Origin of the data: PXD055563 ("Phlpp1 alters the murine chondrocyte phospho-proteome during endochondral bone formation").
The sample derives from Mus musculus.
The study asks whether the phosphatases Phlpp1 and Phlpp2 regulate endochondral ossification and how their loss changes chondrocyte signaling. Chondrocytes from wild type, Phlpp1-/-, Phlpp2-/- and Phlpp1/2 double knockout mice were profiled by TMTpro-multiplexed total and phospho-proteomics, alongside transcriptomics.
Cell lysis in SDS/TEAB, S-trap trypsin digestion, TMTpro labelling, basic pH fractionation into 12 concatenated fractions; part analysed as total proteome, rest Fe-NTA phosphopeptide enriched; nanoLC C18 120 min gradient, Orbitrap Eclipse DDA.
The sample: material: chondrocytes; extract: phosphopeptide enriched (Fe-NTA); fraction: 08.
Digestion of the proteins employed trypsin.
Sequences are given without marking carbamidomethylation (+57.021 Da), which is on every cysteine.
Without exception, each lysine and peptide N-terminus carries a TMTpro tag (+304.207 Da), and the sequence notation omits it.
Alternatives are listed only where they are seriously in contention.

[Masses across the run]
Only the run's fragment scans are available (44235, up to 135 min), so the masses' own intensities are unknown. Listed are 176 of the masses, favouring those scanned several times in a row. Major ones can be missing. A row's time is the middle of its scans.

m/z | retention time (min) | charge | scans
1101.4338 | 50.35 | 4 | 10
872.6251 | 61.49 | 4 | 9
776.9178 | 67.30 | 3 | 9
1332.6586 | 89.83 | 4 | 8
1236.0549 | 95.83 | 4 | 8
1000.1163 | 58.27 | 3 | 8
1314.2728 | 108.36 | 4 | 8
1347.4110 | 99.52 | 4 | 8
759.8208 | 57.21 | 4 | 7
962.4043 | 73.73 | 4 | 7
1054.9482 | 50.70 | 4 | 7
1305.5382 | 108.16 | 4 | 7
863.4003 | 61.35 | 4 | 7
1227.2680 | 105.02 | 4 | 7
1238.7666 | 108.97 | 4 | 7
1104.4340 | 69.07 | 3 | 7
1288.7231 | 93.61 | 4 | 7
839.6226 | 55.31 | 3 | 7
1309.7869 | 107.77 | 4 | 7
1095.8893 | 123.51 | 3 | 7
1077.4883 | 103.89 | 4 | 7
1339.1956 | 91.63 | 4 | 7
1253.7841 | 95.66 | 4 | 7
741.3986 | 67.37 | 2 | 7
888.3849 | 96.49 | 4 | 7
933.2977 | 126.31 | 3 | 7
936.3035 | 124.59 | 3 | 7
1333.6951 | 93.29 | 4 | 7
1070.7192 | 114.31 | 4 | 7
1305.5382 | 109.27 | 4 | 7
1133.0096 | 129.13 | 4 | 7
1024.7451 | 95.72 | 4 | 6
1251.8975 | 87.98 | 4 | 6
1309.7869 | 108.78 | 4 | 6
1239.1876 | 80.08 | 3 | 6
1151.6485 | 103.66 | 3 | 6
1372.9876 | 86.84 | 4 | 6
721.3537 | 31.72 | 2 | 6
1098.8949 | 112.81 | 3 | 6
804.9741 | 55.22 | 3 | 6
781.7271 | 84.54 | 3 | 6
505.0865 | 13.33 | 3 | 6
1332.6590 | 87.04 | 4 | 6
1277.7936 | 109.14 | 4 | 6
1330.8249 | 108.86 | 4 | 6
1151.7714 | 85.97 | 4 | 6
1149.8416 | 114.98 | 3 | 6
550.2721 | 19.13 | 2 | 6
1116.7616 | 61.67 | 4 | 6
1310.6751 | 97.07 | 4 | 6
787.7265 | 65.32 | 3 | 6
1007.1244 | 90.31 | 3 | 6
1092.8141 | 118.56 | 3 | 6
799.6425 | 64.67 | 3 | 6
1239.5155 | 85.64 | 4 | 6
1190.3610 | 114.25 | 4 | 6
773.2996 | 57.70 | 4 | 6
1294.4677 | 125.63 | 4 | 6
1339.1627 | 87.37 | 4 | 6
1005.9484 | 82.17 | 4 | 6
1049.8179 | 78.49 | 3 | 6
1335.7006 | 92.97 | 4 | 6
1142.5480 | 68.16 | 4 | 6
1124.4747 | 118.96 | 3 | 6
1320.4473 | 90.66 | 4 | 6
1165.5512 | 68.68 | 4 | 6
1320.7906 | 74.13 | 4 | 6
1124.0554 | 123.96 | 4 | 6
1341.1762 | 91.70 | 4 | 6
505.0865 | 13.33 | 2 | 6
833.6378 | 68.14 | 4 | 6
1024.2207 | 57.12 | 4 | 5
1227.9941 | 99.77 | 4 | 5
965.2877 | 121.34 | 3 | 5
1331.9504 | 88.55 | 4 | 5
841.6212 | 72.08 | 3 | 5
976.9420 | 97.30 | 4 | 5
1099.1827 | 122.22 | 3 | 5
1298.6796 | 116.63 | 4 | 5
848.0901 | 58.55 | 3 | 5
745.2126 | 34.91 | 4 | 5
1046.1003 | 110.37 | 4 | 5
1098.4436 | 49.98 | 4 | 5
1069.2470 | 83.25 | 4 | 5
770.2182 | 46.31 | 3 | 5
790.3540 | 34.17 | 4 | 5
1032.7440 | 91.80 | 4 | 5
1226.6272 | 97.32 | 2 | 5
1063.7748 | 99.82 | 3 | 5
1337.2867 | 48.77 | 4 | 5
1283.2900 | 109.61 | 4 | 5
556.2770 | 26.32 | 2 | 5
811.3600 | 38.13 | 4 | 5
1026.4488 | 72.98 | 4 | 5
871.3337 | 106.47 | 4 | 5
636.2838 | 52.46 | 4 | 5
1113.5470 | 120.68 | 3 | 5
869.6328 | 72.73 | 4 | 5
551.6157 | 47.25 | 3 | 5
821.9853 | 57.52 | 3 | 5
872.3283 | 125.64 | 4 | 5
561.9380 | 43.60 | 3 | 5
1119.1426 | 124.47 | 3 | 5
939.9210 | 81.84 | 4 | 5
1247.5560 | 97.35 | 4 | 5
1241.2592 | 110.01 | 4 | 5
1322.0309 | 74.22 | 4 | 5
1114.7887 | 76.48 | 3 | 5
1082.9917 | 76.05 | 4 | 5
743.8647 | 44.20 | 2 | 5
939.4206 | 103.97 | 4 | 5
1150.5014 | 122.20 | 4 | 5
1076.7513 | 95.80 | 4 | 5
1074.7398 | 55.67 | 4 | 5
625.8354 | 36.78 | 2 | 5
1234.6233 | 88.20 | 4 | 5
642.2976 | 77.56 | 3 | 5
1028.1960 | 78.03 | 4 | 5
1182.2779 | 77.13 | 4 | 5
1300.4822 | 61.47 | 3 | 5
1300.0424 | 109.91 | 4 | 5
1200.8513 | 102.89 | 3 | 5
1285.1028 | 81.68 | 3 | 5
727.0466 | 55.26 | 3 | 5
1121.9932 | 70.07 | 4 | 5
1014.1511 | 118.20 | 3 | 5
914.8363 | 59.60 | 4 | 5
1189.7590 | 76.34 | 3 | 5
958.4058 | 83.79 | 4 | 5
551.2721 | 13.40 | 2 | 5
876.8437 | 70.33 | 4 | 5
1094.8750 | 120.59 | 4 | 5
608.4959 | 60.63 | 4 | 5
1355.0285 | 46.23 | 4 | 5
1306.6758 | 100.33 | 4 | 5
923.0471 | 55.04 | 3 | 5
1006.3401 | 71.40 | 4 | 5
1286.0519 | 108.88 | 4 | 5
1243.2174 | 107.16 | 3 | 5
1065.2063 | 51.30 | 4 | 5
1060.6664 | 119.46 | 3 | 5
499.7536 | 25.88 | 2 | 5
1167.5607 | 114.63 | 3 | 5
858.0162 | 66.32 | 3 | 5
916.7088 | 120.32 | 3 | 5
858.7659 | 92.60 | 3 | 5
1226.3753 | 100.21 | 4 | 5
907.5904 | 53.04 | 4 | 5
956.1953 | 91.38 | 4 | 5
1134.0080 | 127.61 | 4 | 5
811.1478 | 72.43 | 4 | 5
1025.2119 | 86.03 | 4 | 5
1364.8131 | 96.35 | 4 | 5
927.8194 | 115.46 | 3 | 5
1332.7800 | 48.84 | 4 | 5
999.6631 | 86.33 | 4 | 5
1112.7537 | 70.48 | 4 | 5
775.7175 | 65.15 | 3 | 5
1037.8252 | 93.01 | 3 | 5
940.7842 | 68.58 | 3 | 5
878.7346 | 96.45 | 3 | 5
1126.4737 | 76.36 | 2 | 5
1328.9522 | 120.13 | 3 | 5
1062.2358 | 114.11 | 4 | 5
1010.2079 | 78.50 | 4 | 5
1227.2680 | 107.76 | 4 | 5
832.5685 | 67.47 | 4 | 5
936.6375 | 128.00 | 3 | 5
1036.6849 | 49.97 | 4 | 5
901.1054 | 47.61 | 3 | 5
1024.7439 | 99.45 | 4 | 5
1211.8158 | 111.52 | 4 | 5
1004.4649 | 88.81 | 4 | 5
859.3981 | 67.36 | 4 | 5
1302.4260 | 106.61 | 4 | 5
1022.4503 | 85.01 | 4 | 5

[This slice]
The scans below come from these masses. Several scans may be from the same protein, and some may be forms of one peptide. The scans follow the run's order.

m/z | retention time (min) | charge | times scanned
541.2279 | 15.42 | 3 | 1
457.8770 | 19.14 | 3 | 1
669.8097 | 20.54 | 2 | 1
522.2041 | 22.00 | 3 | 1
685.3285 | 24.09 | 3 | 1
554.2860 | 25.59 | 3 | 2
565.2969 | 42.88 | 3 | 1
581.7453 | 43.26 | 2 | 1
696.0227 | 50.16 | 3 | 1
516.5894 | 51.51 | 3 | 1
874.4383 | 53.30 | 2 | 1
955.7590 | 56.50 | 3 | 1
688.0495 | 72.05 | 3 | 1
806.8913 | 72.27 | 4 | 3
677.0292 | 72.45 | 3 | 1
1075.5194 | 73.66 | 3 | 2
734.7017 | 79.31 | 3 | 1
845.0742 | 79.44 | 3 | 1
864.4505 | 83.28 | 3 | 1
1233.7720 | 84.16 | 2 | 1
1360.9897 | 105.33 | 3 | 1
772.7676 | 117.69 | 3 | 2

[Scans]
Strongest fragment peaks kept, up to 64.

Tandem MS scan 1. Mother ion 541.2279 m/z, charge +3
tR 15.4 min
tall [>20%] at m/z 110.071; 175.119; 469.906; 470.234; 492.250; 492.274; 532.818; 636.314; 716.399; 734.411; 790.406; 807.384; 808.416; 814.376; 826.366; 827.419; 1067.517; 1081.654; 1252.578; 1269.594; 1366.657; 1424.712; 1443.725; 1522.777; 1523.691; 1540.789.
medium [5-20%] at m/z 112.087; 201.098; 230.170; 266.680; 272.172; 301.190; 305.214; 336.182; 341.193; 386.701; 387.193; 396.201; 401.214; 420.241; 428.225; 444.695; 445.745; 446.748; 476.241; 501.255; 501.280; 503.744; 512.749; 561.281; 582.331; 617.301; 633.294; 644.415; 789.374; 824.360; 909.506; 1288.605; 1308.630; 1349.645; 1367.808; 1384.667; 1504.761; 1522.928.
Peak assignments: 175.119 [y1 +R] | 420.241 [b1 +D] | 636.314 [b3 +TD] | 387.193 [b4 2+ +H] | 341.193 [y3-H3PO4] | 428.225 [y4-H3PO4] | 444.695 [y7-H3PO4 2+] | 110.071 [Imm-H] | 112.087 [Imm-R-NH3] | 305.214 [whole tag]
Peptide call: DTDHS[Phospho]RSPS[Phospho]R (prob. 40%); or DTDHS[Phospho]RS[Phospho]PSR (prob. 30%); or DTDHSRS[Phospho]PS[Phospho]R (prob. 15%)
Protein: Serine/arginine-rich splicing factor 4 (Srsf4, Q8VE97)

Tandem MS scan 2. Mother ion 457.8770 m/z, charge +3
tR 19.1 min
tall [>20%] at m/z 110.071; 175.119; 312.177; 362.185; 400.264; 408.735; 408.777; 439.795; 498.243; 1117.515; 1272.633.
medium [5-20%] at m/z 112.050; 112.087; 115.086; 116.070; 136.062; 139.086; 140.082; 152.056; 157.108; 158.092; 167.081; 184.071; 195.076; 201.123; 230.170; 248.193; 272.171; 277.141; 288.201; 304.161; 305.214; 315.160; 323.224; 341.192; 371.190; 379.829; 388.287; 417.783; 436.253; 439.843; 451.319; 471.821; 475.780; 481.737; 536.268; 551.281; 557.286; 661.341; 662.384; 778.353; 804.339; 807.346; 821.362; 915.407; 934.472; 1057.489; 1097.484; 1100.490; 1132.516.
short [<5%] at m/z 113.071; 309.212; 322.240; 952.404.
Peak assignments: 175.119 [y1 +R] | 312.177 [y2 +H] | 498.243 [y4 +GE] | 436.253 [b1 +M] | 551.281 [b2 +D] | 157.108 [y1-H2O] | 158.092 [y1-NH3] | 362.185 [y6-H3PO4 2+] | 481.737 [b6-H3PO4 2+] | 110.071 [Imm-H] | 112.087 [Imm-R-NH3] | 305.214 [whole tag]
Peptide call: MDS[Phospho]RGEHR (prob. 85%)
Protein: RNA-binding protein FUS (Fus, P56959)

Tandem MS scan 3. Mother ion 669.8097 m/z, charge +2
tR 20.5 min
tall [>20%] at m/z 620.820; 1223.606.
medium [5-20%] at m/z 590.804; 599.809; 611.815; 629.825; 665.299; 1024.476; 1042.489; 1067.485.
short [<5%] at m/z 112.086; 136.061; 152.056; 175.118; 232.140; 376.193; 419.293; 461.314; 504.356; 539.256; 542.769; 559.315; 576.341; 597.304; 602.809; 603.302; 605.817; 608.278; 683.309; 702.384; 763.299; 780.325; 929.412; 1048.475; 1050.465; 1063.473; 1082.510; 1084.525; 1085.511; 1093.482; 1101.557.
Peak assignments: 175.118 [y1 +R] | 232.140 [y2 +G] | 376.193 [y4 +GS] | 539.256 [y5 +Y] | 461.314 [b1 +R] | 576.341 [b2 +D] | 608.278 [y6-H3PO4] | 665.299 [y7-H3PO4] | 780.325 [y8-H3PO4] | 559.315 [b2-NH3] | 702.384 [b4-H3PO4] | 620.820 [precursor-H3PO4 2+] | 112.086 [Imm-R-NH3]
Peptide call: RDGS[Phospho]YGSGR (prob. 99%)
Protein: Serine/arginine-rich splicing factor 4 (Srsf4, Q8VE97)

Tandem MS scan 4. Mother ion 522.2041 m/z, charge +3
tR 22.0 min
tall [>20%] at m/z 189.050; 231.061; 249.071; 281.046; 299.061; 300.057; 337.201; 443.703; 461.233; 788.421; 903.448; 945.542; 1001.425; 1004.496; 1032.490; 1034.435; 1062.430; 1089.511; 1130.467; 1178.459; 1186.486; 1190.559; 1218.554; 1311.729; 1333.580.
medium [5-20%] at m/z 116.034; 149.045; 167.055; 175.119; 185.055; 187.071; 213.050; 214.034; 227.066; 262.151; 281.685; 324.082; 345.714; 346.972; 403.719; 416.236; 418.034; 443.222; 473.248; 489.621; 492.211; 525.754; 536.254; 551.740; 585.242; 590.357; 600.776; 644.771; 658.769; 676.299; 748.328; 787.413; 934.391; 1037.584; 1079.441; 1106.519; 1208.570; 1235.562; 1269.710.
Peak assignments: 249.071 [y2 +DD] | 590.357 [b2 +RE] | 443.703 [b4 2+ +T[Phospho]D] | 1001.425 [b5 +D] | 1130.467 [b6 +E] | 658.769 [b8 2+ +GE] | 116.034 [y1-H2O] | 231.061 [y2-H2O] | 337.201 [b3-H3PO4 2+] | 788.421 [b4-H3PO4] | 903.448 [b5-H3PO4] | 492.211 [b5-H2O 2+] | 1032.490 [b6-H3PO4] | 1089.511 [b7-H3PO4] | 585.242 [b7-H2O 2+] | 1218.554 [b8-H3PO4] | 1333.580 [b9-H3PO4] | 187.071 [EG internal]
Peptide call: RET[Phospho]DDEGEDD (prob. 99%)
Protein: Acidic leucine-rich nuclear phosphoprotein 32 family member B (Anp32b, Q9EST5)

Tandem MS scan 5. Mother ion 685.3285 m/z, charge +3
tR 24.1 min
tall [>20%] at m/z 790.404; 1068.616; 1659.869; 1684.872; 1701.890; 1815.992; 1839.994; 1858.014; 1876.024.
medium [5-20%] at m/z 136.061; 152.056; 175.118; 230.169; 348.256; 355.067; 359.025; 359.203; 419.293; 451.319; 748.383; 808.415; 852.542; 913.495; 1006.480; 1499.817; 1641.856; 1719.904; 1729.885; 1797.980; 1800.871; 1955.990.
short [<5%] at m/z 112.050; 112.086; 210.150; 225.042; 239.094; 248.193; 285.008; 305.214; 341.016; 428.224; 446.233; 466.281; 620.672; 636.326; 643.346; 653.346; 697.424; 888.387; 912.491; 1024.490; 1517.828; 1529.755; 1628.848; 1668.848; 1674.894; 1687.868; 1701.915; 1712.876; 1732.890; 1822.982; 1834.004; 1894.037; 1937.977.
Peak assignments: 175.118 [y1 +R] | 359.203 [y3 +PS] | 852.542 [b2 +KD] | 1068.616 [b4 +TD] | 428.224 [y4-H3PO4] | 888.387 [y7-H3PO4] | 112.086 [Imm-R-NH3] | 305.214 [whole tag]
Peptide call: KDTDHS[Phospho]RS[Phospho]PSR (prob. 70%); or KDT[Phospho]DHSRS[Phospho]PSR (prob. 5%); or KDT[Phospho]DHS[Phospho]RSPSR (prob. 5%)
Protein: Serine/arginine-rich splicing factor 4 (Srsf4, Q8VE97)

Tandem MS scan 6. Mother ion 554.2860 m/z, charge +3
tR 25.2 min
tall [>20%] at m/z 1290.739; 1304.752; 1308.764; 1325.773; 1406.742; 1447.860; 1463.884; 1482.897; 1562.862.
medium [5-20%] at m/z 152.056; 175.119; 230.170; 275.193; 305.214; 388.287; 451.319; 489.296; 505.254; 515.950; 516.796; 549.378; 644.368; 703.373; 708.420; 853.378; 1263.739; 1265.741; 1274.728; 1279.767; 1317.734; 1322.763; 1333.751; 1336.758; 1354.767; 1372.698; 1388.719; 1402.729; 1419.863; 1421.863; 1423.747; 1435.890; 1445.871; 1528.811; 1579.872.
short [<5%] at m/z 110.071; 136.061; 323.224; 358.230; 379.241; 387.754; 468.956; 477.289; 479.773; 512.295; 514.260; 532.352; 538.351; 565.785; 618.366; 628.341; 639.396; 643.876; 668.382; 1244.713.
Peak assignments: 451.319 [y1 +K] | 538.351 [y2 +S] | 639.396 [y3 +T] | 532.352 [b2 +AR] | 708.420 [y4-H3PO4] | 379.241 [b4-H3PO4 2+] | 305.214 [whole tag]
Peptide call: ARS[Phospho]RS[Phospho]TSK (prob. 80%); or ARS[Phospho]RST[Phospho]SK (prob. 10%)
Protein: Serine/arginine-rich splicing factor 4 (Srsf4, Q8VE97)

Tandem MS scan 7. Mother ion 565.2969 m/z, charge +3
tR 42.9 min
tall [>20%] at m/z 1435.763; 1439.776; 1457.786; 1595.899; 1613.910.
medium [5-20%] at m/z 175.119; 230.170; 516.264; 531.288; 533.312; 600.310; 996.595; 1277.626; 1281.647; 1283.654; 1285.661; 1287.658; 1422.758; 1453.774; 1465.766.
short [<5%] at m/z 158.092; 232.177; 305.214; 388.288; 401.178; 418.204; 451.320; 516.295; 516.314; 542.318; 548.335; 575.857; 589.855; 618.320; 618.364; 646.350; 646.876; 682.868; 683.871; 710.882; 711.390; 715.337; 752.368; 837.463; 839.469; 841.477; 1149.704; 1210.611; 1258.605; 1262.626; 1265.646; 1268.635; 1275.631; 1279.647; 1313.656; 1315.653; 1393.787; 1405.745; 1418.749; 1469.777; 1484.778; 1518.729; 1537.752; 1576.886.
Peak assignments: 175.119 [y1 +R] | 418.204 [y4 +GGE] | 531.288 [y5 +L] | 996.595 [b4] | 158.092 [y1-NH3] | 401.178 [y4-NH3] | 600.310 [y6-H3PO4] | 715.337 [y7-H3PO4] | 533.312 [b5-H3PO4 2+] | 589.855 [b6-H3PO4 2+] | 618.364 [b7-H3PO4 2+] | 646.876 [b8-H3PO4 2+] | 711.390 [b9-H3PO4 2+] | 305.214 [whole tag]
Peptide call: GSKDS[Phospho]LGGER (prob. 85%)
Protein: EH domain-binding protein 1-like protein 1 (Ehbp1l1, Q99MS7)

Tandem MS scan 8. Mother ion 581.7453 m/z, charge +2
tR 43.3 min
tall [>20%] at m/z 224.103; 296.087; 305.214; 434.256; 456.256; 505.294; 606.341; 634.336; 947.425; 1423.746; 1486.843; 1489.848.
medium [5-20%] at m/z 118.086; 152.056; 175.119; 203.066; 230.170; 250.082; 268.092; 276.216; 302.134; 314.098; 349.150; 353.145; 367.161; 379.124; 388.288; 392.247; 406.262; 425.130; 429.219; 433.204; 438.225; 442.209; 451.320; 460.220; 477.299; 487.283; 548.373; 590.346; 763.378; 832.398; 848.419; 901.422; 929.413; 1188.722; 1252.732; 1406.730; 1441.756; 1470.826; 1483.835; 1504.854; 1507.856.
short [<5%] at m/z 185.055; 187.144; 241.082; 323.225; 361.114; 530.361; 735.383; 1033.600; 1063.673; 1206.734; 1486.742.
Peak assignments: 118.086 [y1 +V] | 434.256 [b1 +E] | 505.294 [b2 +A] | 634.336 [b3 +E] | 763.378 [b4 +E] | 302.134 [y3-H3PO4] | 487.283 [b2-H2O] | 832.398 [b5-H3PO4] | 947.425 [b6-H3PO4] | 406.262 [a1] | 477.299 [a2] | 606.341 [a3] | 735.383 [a4] | 305.214 [whole tag]
Peptide call: EAEES[Phospho]DV (prob. 99%)
Protein: MAP7 domain-containing protein 3 (Map7d3, A2AEY4)

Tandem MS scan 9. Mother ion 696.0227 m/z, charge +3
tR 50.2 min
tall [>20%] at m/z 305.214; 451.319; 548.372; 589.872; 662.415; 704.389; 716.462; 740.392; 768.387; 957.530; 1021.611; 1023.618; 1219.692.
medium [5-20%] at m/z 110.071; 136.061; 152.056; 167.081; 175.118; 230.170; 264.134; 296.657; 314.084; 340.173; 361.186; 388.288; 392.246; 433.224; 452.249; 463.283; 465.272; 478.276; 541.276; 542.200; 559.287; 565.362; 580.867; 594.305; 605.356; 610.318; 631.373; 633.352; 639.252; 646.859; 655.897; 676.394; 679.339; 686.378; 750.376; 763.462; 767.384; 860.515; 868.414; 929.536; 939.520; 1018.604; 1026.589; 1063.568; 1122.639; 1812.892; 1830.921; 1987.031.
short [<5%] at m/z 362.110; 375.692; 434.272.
Peak assignments: 451.319 [y1 +K] | 565.362 [y2 +N] | 662.415 [y3 +P] | 763.462 [y4 +T] | 860.515 [y5 +P] | 767.384 [y12 2+] | 452.249 [b1 +M[Oxidation]] | 610.318 [b3 +TG] | 768.387 [b5 +SA] | 929.536 [y6-H3PO4] | 465.272 [y6-H3PO4 2+] | 1026.589 [y7-H3PO4] | 633.352 [b4-CH4SO] | 679.339 [b4-H2O] | 704.389 [b5-CH4SO] | 750.376 [b5-H2O] | 740.392 [a5] | 362.110 [PPS[Phospho] internal] | 305.214 [whole tag]
Peptide call: M[Oxidation]TGSAPPPS[Phospho]PTPNK (prob. 98%)
Protein: Zinc finger MYM-type protein 2 (Zmym2, Q9CU65)

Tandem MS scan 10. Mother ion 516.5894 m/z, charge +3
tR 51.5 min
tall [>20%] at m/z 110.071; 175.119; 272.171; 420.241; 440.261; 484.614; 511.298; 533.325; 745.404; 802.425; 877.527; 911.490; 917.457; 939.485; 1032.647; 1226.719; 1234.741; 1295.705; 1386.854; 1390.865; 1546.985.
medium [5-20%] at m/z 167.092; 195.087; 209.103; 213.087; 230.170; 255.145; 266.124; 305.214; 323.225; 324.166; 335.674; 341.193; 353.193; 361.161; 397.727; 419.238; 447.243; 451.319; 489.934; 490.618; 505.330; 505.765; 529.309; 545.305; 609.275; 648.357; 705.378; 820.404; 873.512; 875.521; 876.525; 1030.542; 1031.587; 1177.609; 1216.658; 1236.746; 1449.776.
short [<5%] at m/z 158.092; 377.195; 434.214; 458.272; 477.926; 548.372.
Peak assignments: 175.119 [y1 +R] | 272.171 [y2 +P] | 609.275 [y5 +AVS[Phospho]] | 420.241 [b1 +D] | 533.325 [b2 +L] | 745.404 [b4 +PD] | 802.425 [b5 +G] | 939.485 [b6 +H] | 505.765 [b7 2+ +A] | 158.092 [y1-NH3] | 255.145 [y2-NH3] | 341.193 [y3-H3PO4] | 440.261 [y4-H3PO4] | 511.298 [y5-H3PO4] | 648.357 [y6-H3PO4] | 705.378 [y7-H3PO4] | 353.193 [y7-H3PO4 2+] | 820.404 [y8-H3PO4] | 917.457 [y9-H3PO4] | 1030.542 [y10-H3PO4] | 505.330 [a2] | 911.490 [a6] | 167.092 [GH-CO internal] | 195.087 [GH internal] | 209.103 [HA internal] | 213.087 [PD internal] | 266.124 [GHA internal] | 110.071 [Imm-H] | 305.214 [whole tag]
Peptide call: DLPDGHAVS[Phospho]PR (prob. 99%)
Protein: Calmodulin-regulated spectrin-associated protein 3 (Camsap3, Q80VC9)

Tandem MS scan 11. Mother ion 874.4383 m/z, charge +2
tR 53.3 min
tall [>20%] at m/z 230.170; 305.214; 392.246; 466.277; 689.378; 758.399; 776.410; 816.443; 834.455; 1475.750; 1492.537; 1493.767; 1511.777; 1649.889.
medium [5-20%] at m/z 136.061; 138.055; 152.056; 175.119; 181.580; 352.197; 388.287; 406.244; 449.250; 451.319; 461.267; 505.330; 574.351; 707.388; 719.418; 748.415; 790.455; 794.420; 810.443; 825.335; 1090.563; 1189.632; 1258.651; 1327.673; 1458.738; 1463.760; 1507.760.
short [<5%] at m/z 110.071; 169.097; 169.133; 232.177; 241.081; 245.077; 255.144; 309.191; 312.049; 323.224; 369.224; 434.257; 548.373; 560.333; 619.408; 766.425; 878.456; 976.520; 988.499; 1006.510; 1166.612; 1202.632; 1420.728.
Peak assignments: 175.119 [y1 +R] | 369.224 [y3 +PP] | 466.277 [y4 +P] | 719.418 [y7 +GPV] | 790.455 [y8 +A] | 976.520 [y10 +GE] | 1090.563 [y11 +N] | 1189.632 [y12 +V] | 392.246 [b1 +S] | 255.144 [y2-NH3] | 352.197 [y3-NH3] | 449.250 [y4-NH3] | 1258.651 [y13-H3PO4] | 461.267 [b2-H3PO4] | 560.333 [b3-H3PO4] | 988.499 [b8-H3PO4] | 305.214 [whole tag]
Peptide call: SS[Phospho]VNGEAGPVPPPR (prob. 98%)
Protein: EH domain-binding protein 1-like protein 1 (Ehbp1l1, Q99MS7)

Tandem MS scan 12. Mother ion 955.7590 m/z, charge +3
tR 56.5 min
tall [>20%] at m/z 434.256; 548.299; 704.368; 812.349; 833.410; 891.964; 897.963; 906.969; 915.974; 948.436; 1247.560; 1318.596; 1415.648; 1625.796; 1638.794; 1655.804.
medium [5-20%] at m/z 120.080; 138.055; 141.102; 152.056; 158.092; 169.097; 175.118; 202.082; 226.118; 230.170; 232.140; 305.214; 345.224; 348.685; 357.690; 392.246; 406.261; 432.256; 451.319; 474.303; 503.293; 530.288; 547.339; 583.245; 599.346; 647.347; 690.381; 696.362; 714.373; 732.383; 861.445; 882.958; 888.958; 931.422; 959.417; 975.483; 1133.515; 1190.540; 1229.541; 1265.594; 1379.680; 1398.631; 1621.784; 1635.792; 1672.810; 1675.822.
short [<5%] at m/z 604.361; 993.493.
Peak assignments: 175.118 [y1 +R] | 232.140 [y2 +G] | 345.224 [y3 +L] | 432.256 [y4 +S] | 503.293 [y5 +A] | 647.347 [y7 +GS] | 704.368 [y8 +G] | 833.410 [y9 +E] | 948.436 [y10 +D] | 1133.515 [y12 +GQ] | 1190.540 [y13 +G] | 1247.560 [y14 +G] | 1318.596 [y15 +A] | 1415.648 [y16 +P] | 392.246 [b1 +S] | 158.092 [y1-NH3] | 1229.541 [y14-H2O] | 1398.631 [y16-NH3] | 548.299 [b3-H3PO4] | 732.383 [b5-H3PO4] | 812.349 [b5-H2O] | 959.417 [b6-H2O] | 993.493 [b7-H3PO4] | 141.102 [AP-CO internal] | 169.097 [AP internal] | 202.082 [NS internal] | 226.118 [GAP internal] | 120.080 [Imm-F] | 305.214 [whole tag]
Peptide call: SSS[Phospho]PSFNSSGGAPAGGGQDEGGSASLGR (prob. 80%); or SS[Phospho]SPSFNSSGGAPAGGGQDEGGSASLGR (prob. 15%)
Protein: PDZ domain-containing protein 2 (Pdzd2, E9Q1M1)

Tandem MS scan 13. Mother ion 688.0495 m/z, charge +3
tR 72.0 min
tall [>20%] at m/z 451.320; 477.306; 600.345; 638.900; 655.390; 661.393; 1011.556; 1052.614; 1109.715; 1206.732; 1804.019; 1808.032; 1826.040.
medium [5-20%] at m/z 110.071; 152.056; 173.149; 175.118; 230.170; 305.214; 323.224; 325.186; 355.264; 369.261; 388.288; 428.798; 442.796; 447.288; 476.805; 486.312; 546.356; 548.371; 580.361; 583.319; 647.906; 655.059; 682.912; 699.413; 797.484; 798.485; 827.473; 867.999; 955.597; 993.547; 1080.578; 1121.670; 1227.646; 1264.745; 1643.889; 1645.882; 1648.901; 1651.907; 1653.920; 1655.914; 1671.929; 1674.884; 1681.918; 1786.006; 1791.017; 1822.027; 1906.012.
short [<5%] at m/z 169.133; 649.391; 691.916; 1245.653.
Peak assignments: 175.118 [y1 +R] | 600.345 [y5] | 699.413 [y6 +V] | 827.473 [y7 +Q] | 1011.556 [y9 +PS] | 369.261 [b1 2+ +K] | 442.796 [b2 2+ +F] | 583.319 [y5-NH3] | 993.547 [y9-H2O] | 1080.578 [y10-H3PO4] | 1227.646 [y11-H3PO4] | 477.306 [b3-H3PO4 2+] | 682.912 [b7-H3PO4 2+] | 655.390 [precursor-H3PO4 3+] | 325.186 [QVP internal] | 305.214 [whole tag]
Peptide call: KFS[Phospho]PSQVPVQTR (prob. 99%)
Protein: Calmodulin-regulated spectrin-associated protein 3 (Camsap3, Q80VC9)

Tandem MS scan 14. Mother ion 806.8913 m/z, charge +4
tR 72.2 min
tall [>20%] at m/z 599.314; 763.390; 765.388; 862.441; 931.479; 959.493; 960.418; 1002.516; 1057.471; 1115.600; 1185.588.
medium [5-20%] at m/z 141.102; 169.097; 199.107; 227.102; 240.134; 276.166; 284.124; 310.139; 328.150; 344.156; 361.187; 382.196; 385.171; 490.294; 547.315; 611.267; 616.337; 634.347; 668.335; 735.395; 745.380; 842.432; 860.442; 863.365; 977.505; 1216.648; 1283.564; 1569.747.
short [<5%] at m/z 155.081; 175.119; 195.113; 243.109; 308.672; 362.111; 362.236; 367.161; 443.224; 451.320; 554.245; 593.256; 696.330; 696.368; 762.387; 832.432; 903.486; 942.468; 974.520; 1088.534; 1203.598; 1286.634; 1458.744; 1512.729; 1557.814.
Peak assignments: 175.119 [y1 +R] | 276.166 [y2 +T] | 599.314 [y5 +PPE] | 863.365 [y7 +PS[Phospho]] | 960.418 [y8 +P] | 1057.471 [y9 +P] | 1283.564 [y11 +PE] | 362.236 [b1 +G] | 490.294 [b2 +Q] | 547.315 [b3 +G] | 634.347 [b4 +S] | 763.390 [b5 +E] | 860.442 [b6 +P] | 931.479 [b7 +A] | 1002.516 [b8 +A] | 1115.600 [b9 +I] | 1216.648 [b10 +T] | 1458.744 [b13 +GGQ] | 1557.814 [b14 +V] | 668.335 [y6-H3PO4] | 765.388 [y7-H3PO4] | 862.441 [y8-H3PO4] | 959.493 [y9-H3PO4] | 1088.534 [y10-H3PO4] | 1185.588 [y11-H3PO4] | 1286.634 [y12-H3PO4] | 1512.729 [y14-H3PO4] | 1569.747 [y15-H3PO4] | 616.337 [b4-H2O] | 745.380 [b5-H2O] | 842.432 [b6-H2O] | 735.395 [a5] | 903.486 [a7] | 974.520 [a8] | 141.102 [PA-CO internal] | 155.081 [GP internal] | 169.097 [PA internal] | 195.113 [PP internal] | 199.107 [TP internal] | 227.102 [EP internal] | 240.134 [PAA internal] | 243.109 [GGQ internal] | 284.124 [GPE internal] | 310.139 [PET-H2O internal] | 328.150 [PET internal] | 344.156 [TGGQ internal] | 362.111 [PPS[Phospho] internal] | 385.171 [SEPA internal] | 554.245 [PETPE internal]
Peptide call: GQGSEPAAITGGQVGPETPEPPPS[Phospho]PPETR (prob. 99%)
Protein: EH domain-binding protein 1-like protein 1 (Ehbp1l1, Q99MS7)

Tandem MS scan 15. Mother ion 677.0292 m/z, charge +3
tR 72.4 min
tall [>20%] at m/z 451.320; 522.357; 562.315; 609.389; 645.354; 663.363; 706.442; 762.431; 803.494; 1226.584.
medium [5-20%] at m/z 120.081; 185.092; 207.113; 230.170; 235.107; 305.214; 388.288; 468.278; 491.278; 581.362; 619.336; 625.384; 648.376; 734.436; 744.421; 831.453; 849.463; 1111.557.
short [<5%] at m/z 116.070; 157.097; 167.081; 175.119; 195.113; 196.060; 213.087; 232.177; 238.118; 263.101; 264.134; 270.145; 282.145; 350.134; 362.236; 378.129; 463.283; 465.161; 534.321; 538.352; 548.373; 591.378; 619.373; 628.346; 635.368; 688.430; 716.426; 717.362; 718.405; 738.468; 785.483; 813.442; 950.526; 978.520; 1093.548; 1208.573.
Peak assignments: 451.320 [y1 +K] | 522.357 [y2 +A] | 609.389 [y3 +S] | 706.442 [y4 +P] | 803.494 [y5 +P] | 362.236 [b1 +G] | 491.278 [b2 +E] | 562.315 [b3 +A] | 663.363 [b4 +T] | 762.431 [b5 +V] | 849.463 [b6 +S] | 1111.557 [b8 +FD] | 1226.584 [b9 +D] | 591.378 [y3-H2O] | 688.430 [y4-H2O] | 785.483 [y5-H2O] | 645.354 [b4-H2O] | 744.421 [b5-H2O] | 831.453 [b6-H2O] | 978.520 [b7-H2O] | 1093.548 [b8-H2O] | 1208.573 [b9-H2O] | 463.283 [a2] | 534.321 [a3] | 635.368 [a4] | 734.436 [a5] | 157.097 [PS-CO internal] | 167.081 [PS-H2O internal] | 185.092 [PS internal] | 195.113 [PP internal] | 207.113 [SF-CO internal] | 213.087 [DP internal] | 235.107 [SF internal] | 263.101 [FD internal] | 264.134 [PPS-H2O internal] | 282.145 [PPS internal] | 350.134 [SFD internal] | 378.129 [FDD internal] | 465.161 [SFDD internal] | 120.081 [Imm-F] | 305.214 [whole tag]
Peptide call: GEATVSFDDPPSAK (prob. 99%)
Protein: RNA-binding protein FUS (Fus, P56959)

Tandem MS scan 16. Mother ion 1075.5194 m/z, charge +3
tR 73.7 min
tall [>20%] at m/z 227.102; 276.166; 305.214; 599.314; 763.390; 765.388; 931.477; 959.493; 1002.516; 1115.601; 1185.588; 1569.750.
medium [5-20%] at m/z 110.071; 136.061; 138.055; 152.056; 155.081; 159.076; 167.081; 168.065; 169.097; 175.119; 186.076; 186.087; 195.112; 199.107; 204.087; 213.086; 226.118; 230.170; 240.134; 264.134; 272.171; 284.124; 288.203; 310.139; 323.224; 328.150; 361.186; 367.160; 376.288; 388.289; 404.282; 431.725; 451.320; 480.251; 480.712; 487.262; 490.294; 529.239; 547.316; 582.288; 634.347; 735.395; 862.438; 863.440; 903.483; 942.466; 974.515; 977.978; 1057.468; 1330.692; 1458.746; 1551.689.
The same neutral mass as scan 14, in a different charge state. Shared peaks include that scan's b7, b8, b9, b13, y1, y2, y5 and y9.
Peak assignments: 175.119 [y1 +R] | 276.166 [y2 +T] | 599.314 [y5 +PPE] | 480.712 [y8 2+ +PPS[Phospho]] | 1057.468 [y9 +P] | 529.239 [y9 2+] | 490.294 [b2 +GQ] | 547.316 [b3 +G] | 634.347 [b4 +S] | 763.390 [b5 +E] | 931.477 [b7 +PA] | 1002.516 [b8 +A] | 1115.601 [b9 +I] | 1330.692 [b12 +TGG] | 1458.746 [b13 +Q] | 582.288 [y5-NH3] | 765.388 [y7-H3PO4] | 862.438 [y8-H3PO4] | 431.725 [y8-H3PO4 2+] | 959.493 [y9-H3PO4] | 480.251 [y9-H3PO4 2+] | 1185.588 [y11-H3PO4] | 1569.750 [y15-H3PO4] | 735.395 [a5] | 903.483 [a7] | 974.515 [a8] | 155.081 [GP internal] | 159.076 [TG internal] | 169.097 [PA internal] | 186.087 [QG internal] | 195.112 [PP internal] | 199.107 [TP internal] | 227.102 [EP internal] | 240.134 [PAA internal] | 284.124 [GPE internal] | 310.139 [PET-H2O internal] | 328.150 [PET internal] | 305.214 [whole tag] | 863.440 [y8-H3PO4 isotope]
Peptide call: GQGSEPAAITGGQVGPETPEPPPS[Phospho]PPETR (prob. 99%)
Protein: EH domain-binding protein 1-like protein 1 (Ehbp1l1, Q99MS7)

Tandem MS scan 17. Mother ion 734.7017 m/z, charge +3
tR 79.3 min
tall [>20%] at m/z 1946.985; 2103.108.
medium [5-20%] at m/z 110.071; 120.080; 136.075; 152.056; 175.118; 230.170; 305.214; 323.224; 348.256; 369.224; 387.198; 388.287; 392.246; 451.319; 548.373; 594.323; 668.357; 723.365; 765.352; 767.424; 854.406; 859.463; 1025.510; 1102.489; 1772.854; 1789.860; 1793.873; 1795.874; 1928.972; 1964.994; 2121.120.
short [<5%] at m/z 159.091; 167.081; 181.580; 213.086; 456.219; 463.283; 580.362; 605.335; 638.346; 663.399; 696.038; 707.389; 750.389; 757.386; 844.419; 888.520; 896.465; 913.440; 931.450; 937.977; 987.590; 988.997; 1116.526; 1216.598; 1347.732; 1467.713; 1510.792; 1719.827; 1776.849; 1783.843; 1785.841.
Peak assignments: 175.118 [y1 +R] | 387.198 [y3 +PD] | 723.365 [y9 2+] | 463.283 [b2 +GT] | 594.323 [b3 +M] | 757.386 [b4 +Y] | 844.419 [b5 +S] | 931.450 [b6 +S] | 1216.598 [b8 +WV] | 456.219 [y4-H3PO4] | 888.520 [y5-H3PO4] | 987.590 [y6-H3PO4] | 1347.732 [y9-H3PO4] | 1510.792 [y10-H3PO4] | 913.440 [b6-H2O] | 859.463 [b10-H3PO4 2+] | 136.075 [Imm-Y] | 159.091 [Imm-W] | 305.214 [whole tag]
Peptide call: GTMYSSWVKS[Phospho]PDR (prob. 99%)
Protein: Inactive histone-lysine N-methyltransferase 2E (Kmt2e, Q3UG20)

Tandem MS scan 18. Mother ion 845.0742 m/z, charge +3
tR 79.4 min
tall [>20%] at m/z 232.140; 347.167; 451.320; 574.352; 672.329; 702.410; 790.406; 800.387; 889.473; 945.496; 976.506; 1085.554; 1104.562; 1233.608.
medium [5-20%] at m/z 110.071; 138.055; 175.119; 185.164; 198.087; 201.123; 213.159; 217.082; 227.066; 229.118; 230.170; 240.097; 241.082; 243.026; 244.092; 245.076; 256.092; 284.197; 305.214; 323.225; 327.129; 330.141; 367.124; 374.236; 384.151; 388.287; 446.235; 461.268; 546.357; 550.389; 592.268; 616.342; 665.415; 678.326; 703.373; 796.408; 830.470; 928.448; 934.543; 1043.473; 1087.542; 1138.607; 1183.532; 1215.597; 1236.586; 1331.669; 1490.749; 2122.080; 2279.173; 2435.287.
Peak assignments: 175.119 [y1 +R] | 232.140 [y2 +G] | 347.167 [y3 +N[Deamidated]] | 446.235 [y4 +V] | 616.342 [y6 +GL] | 703.373 [y7 +S] | 790.406 [y8 +S] | 889.473 [y9 +V] | 976.506 [y10 +S] | 1104.562 [y11 +Q] | 1233.608 [y12 +E] | 1490.749 [y15 +GTV] | 672.329 [b3 +S[Phospho]SL] | 800.387 [b4 +Q] | 928.448 [b5 +Q] | 1043.473 [b6 +D] | 330.141 [y3-NH3] | 1087.542 [y11-NH3] | 1215.597 [y12-H2O] | 461.268 [b2-H3PO4] | 574.352 [b3-H3PO4] | 702.410 [b4-H3PO4] | 830.470 [b5-H3PO4] | 945.496 [b6-H3PO4] | 1183.532 [b8-H2O] | 1331.669 [b10-H3PO4] | 185.164 [LV-CO internal] | 201.123 [SL internal] | 213.159 [LV internal] | 229.118 [VE internal] | 244.092 [QD internal] | 305.214 [whole tag]
Peptide call: S[Phospho]SLQQDGTVEQSVSSGLVN[Deamidated]GR (prob. 90%)
Protein: MICAL-like protein 1 (Micall1, Q8BGT6)

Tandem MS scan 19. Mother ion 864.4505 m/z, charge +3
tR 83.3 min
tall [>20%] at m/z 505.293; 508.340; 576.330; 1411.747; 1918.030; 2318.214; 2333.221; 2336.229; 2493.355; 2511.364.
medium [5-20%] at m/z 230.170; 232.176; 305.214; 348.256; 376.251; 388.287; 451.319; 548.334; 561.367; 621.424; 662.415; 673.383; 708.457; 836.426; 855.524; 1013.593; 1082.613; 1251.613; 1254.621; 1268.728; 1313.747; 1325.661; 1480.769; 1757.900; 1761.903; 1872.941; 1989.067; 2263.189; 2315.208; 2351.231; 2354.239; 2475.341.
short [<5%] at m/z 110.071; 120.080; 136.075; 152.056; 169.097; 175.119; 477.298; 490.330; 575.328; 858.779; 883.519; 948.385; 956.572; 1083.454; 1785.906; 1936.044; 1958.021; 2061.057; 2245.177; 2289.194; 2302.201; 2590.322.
Peak assignments: 451.319 [y1 +K] | 508.340 [y2 +G] | 621.424 [y3 +L] | 708.457 [y4 +S] | 855.524 [y5 +F] | 956.572 [y6 +T] | 1013.593 [y7 +G] | 376.251 [b1 +A] | 505.293 [b2 +E] | 576.330 [b3 +A] | 673.383 [b4 +P] | 883.519 [b6 +PL] | 1411.747 [b10] | 490.330 [y2-H2O] | 1082.613 [y8-H3PO4] | 1918.030 [y15-H3PO4] | 1989.067 [y16-H3PO4] | 1480.769 [b11-H3PO4] | 1785.906 [b14-H3PO4] | 1872.941 [b15-H3PO4] | 348.256 [a1] | 477.298 [a2] | 548.334 [a3] | 858.779 [precursor-NH3 3+] | 120.080 [Imm-F] | 305.214 [whole tag]
Peptide call: AEAPPLQREDS[Phospho]GTFSLGK (prob. 99%)
Protein: Interferon-inducible double-stranded RNA-dependent protein kinase activator A (Prkra, Q9WTX2)

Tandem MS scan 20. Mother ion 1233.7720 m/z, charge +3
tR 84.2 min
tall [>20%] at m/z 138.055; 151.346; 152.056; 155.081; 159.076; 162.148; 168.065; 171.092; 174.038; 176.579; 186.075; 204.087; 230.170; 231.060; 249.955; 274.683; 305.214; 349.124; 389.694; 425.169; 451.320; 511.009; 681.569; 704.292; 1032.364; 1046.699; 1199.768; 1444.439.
Peak assignments: none made
Peptide call: none found

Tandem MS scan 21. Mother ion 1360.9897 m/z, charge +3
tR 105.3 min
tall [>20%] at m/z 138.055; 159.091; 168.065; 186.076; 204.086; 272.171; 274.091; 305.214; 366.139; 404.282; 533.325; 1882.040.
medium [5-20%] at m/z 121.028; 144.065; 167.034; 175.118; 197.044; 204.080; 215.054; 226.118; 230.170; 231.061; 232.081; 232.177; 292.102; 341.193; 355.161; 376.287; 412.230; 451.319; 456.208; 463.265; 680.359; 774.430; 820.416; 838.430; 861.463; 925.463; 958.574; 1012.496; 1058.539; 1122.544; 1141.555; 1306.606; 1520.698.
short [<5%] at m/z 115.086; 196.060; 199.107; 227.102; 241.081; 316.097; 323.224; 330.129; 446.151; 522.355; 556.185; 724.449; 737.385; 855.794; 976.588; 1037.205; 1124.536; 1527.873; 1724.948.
Peak assignments: 175.118 [y1 +R] | 272.171 [y2 +P] | 404.282 [b1 +V] | 533.325 [b2 +E] | 680.359 [b3 +M[Oxidation]] | 737.385 [b4 +G] | 838.430 [b5 +T] | 925.463 [b6 +S] | 1012.496 [b7 +S] | 341.193 [y3-H3PO4] | 412.230 [y4-H3PO4] | 958.574 [y6-H3PO4] | 1882.040 [y14-H3PO4] | 774.430 [b5-CH4SO] | 820.416 [b5-H2O] | 861.463 [b6-CH4SO] | 1122.544 [b8-H2O] | 376.287 [a1] | 330.129 [DVD internal] | 355.161 [PQE internal] | 456.208 [PQET internal] | 159.091 [Imm-W] | 305.214 [whole tag]
Peptide call: VEM[Oxidation]GTSSQNDVDMSWIPQETLNQINKAS[Phospho]PR isolated at M+1 (prob. 90%)
Protein: Translocon-associated protein subunit alpha (Ssr1, Q9CY50)

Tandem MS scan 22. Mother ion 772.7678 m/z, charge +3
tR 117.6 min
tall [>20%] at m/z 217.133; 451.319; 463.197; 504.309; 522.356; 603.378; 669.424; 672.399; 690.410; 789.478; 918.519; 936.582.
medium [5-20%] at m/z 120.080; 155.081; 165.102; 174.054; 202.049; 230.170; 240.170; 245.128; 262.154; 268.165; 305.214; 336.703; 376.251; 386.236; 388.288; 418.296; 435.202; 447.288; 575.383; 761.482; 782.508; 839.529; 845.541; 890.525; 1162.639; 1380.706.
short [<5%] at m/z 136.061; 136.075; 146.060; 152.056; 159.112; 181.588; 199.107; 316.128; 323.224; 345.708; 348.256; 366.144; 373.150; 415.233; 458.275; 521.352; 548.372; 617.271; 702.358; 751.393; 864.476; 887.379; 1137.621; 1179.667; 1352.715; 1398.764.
Peak assignments: 451.319 [y1 +K] | 522.356 [y2 +A] | 669.424 [y3 +F] | 782.508 [y4 +L] | 839.529 [y5 +G] | 936.582 [y6 +P] | 1398.764 [y9 +PFW[Dioxidation]] | 376.251 [b1 +A] | 447.288 [b2 +A] | 504.309 [b3 +G] | 603.378 [b4 +V] | 690.410 [b5 +S] | 789.478 [b6 +V] | 918.519 [b7 +E] | 1162.639 [b9 +PF] | 1380.706 [b10 +W[Dioxidation]] | 1137.621 [y7-NH3] | 672.399 [b5-H2O] | 348.256 [a1] | 575.383 [a4] | 761.482 [a6] | 890.525 [a7] | 1352.715 [a10] | 155.081 [PG internal] | 217.133 [PF-CO internal] | 245.128 [PF internal] | 268.165 [PGL internal] | 316.128 [W[Dioxidation]P internal] | 366.144 [FW[Dioxidation] internal] | 373.150 [W[Dioxidation]PG internal] | 415.233 [PGLF internal] | 463.197 [PFW[Dioxidation] internal] | 617.271 [PFW[Dioxidation]PG internal] | 120.080 [Imm-F] | 305.214 [whole tag]
Peptide call: AAGVSVEPFW[Dioxidation]PGLFAK (prob. 90%)
Protein: Large ribosomal subunit protein P1 (Rplp1, P47955)

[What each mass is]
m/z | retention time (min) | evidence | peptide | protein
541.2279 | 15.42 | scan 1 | DTDHS[Phospho]RSPS[Phospho]R (site uncertain) | Srsf4
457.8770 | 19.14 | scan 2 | MDS[Phospho]RGEHR | Fus
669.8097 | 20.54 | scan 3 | RDGS[Phospho]YGSGR | Srsf4
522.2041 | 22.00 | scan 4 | RET[Phospho]DDEGEDD | Anp32b
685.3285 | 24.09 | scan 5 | KDTDHS[Phospho]RS[Phospho]PSR (site uncertain) | Srsf4
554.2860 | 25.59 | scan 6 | ARS[Phospho]RS[Phospho]TSK (site uncertain) | Srsf4
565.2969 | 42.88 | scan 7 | GSKDS[Phospho]LGGER | Ehbp1l1
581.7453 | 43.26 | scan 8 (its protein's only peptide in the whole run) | EAEES[Phospho]DV | Map7d3 (rests on one peptide)
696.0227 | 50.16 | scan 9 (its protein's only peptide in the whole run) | M[Oxidation]TGSAPPPS[Phospho]PTPNK | Zmym2 (rests on one peptide)
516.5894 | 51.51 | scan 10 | DLPDGHAVS[Phospho]PR | Camsap3
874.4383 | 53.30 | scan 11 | SS[Phospho]VNGEAGPVPPPR | Ehbp1l1
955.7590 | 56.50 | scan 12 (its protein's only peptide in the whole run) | SSS[Phospho]PSFNSSGGAPAGGGQDEGGSASLGR (site uncertain) | Pdzd2 (rests on one peptide)
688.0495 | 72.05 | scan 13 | KFS[Phospho]PSQVPVQTR | Camsap3
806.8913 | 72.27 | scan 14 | GQGSEPAAITGGQVGPETPEPPPS[Phospho]PPETR | Ehbp1l1
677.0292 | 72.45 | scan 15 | GEATVSFDDPPSAK | Fus
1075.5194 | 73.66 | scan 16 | GQGSEPAAITGGQVGPETPEPPPS[Phospho]PPETR | Ehbp1l1
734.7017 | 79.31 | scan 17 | GTMYSSWVKS[Phospho]PDR | Kmt2e
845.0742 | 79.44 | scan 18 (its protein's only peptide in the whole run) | S[Phospho]SLQQDGTVEQSVSSGLVN[Deamidated]GR | Micall1 (rests on one peptide)
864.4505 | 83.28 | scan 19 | AEAPPLQREDS[Phospho]GTFSLGK | Prkra
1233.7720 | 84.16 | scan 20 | not assigned | -
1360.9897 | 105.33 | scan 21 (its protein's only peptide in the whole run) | VEM[Oxidation]GTSSQNDVDMSWIPQETLNQINKAS[Phospho]PR isolated at M+1 | Ssr1 (rests on one peptide)
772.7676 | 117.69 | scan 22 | AAGVSVEPFW[Dioxidation]PGLFAK | Rplp1

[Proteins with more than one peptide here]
- Scans 1, 3, 5 and 6: 4 peptides of Serine/arginine-rich splicing factor 4 (Srsf4, Q8VE97). These scans cover residues 75-83, 394-404 and 437-444 of its 489 residues.
- Scans 2 and 15: 2 peptides of RNA-binding protein FUS (Fus, P56959). These scans cover residues 328-341 and 503-510 of its 518 residues.
- Scans 7, 11, 14 and 16: 3 peptides of EH domain-binding protein 1-like protein 1 (Ehbp1l1, Q99MS7). These scans cover residues 261-289, 366-375 and 1443-1456 of its 1716 residues.
- Scans 10 and 13: 2 peptides of Calmodulin-regulated spectrin-associated protein 3 (Camsap3, Q80VC9). These scans cover residues 326-336 and 810-821 of its 1252 residues.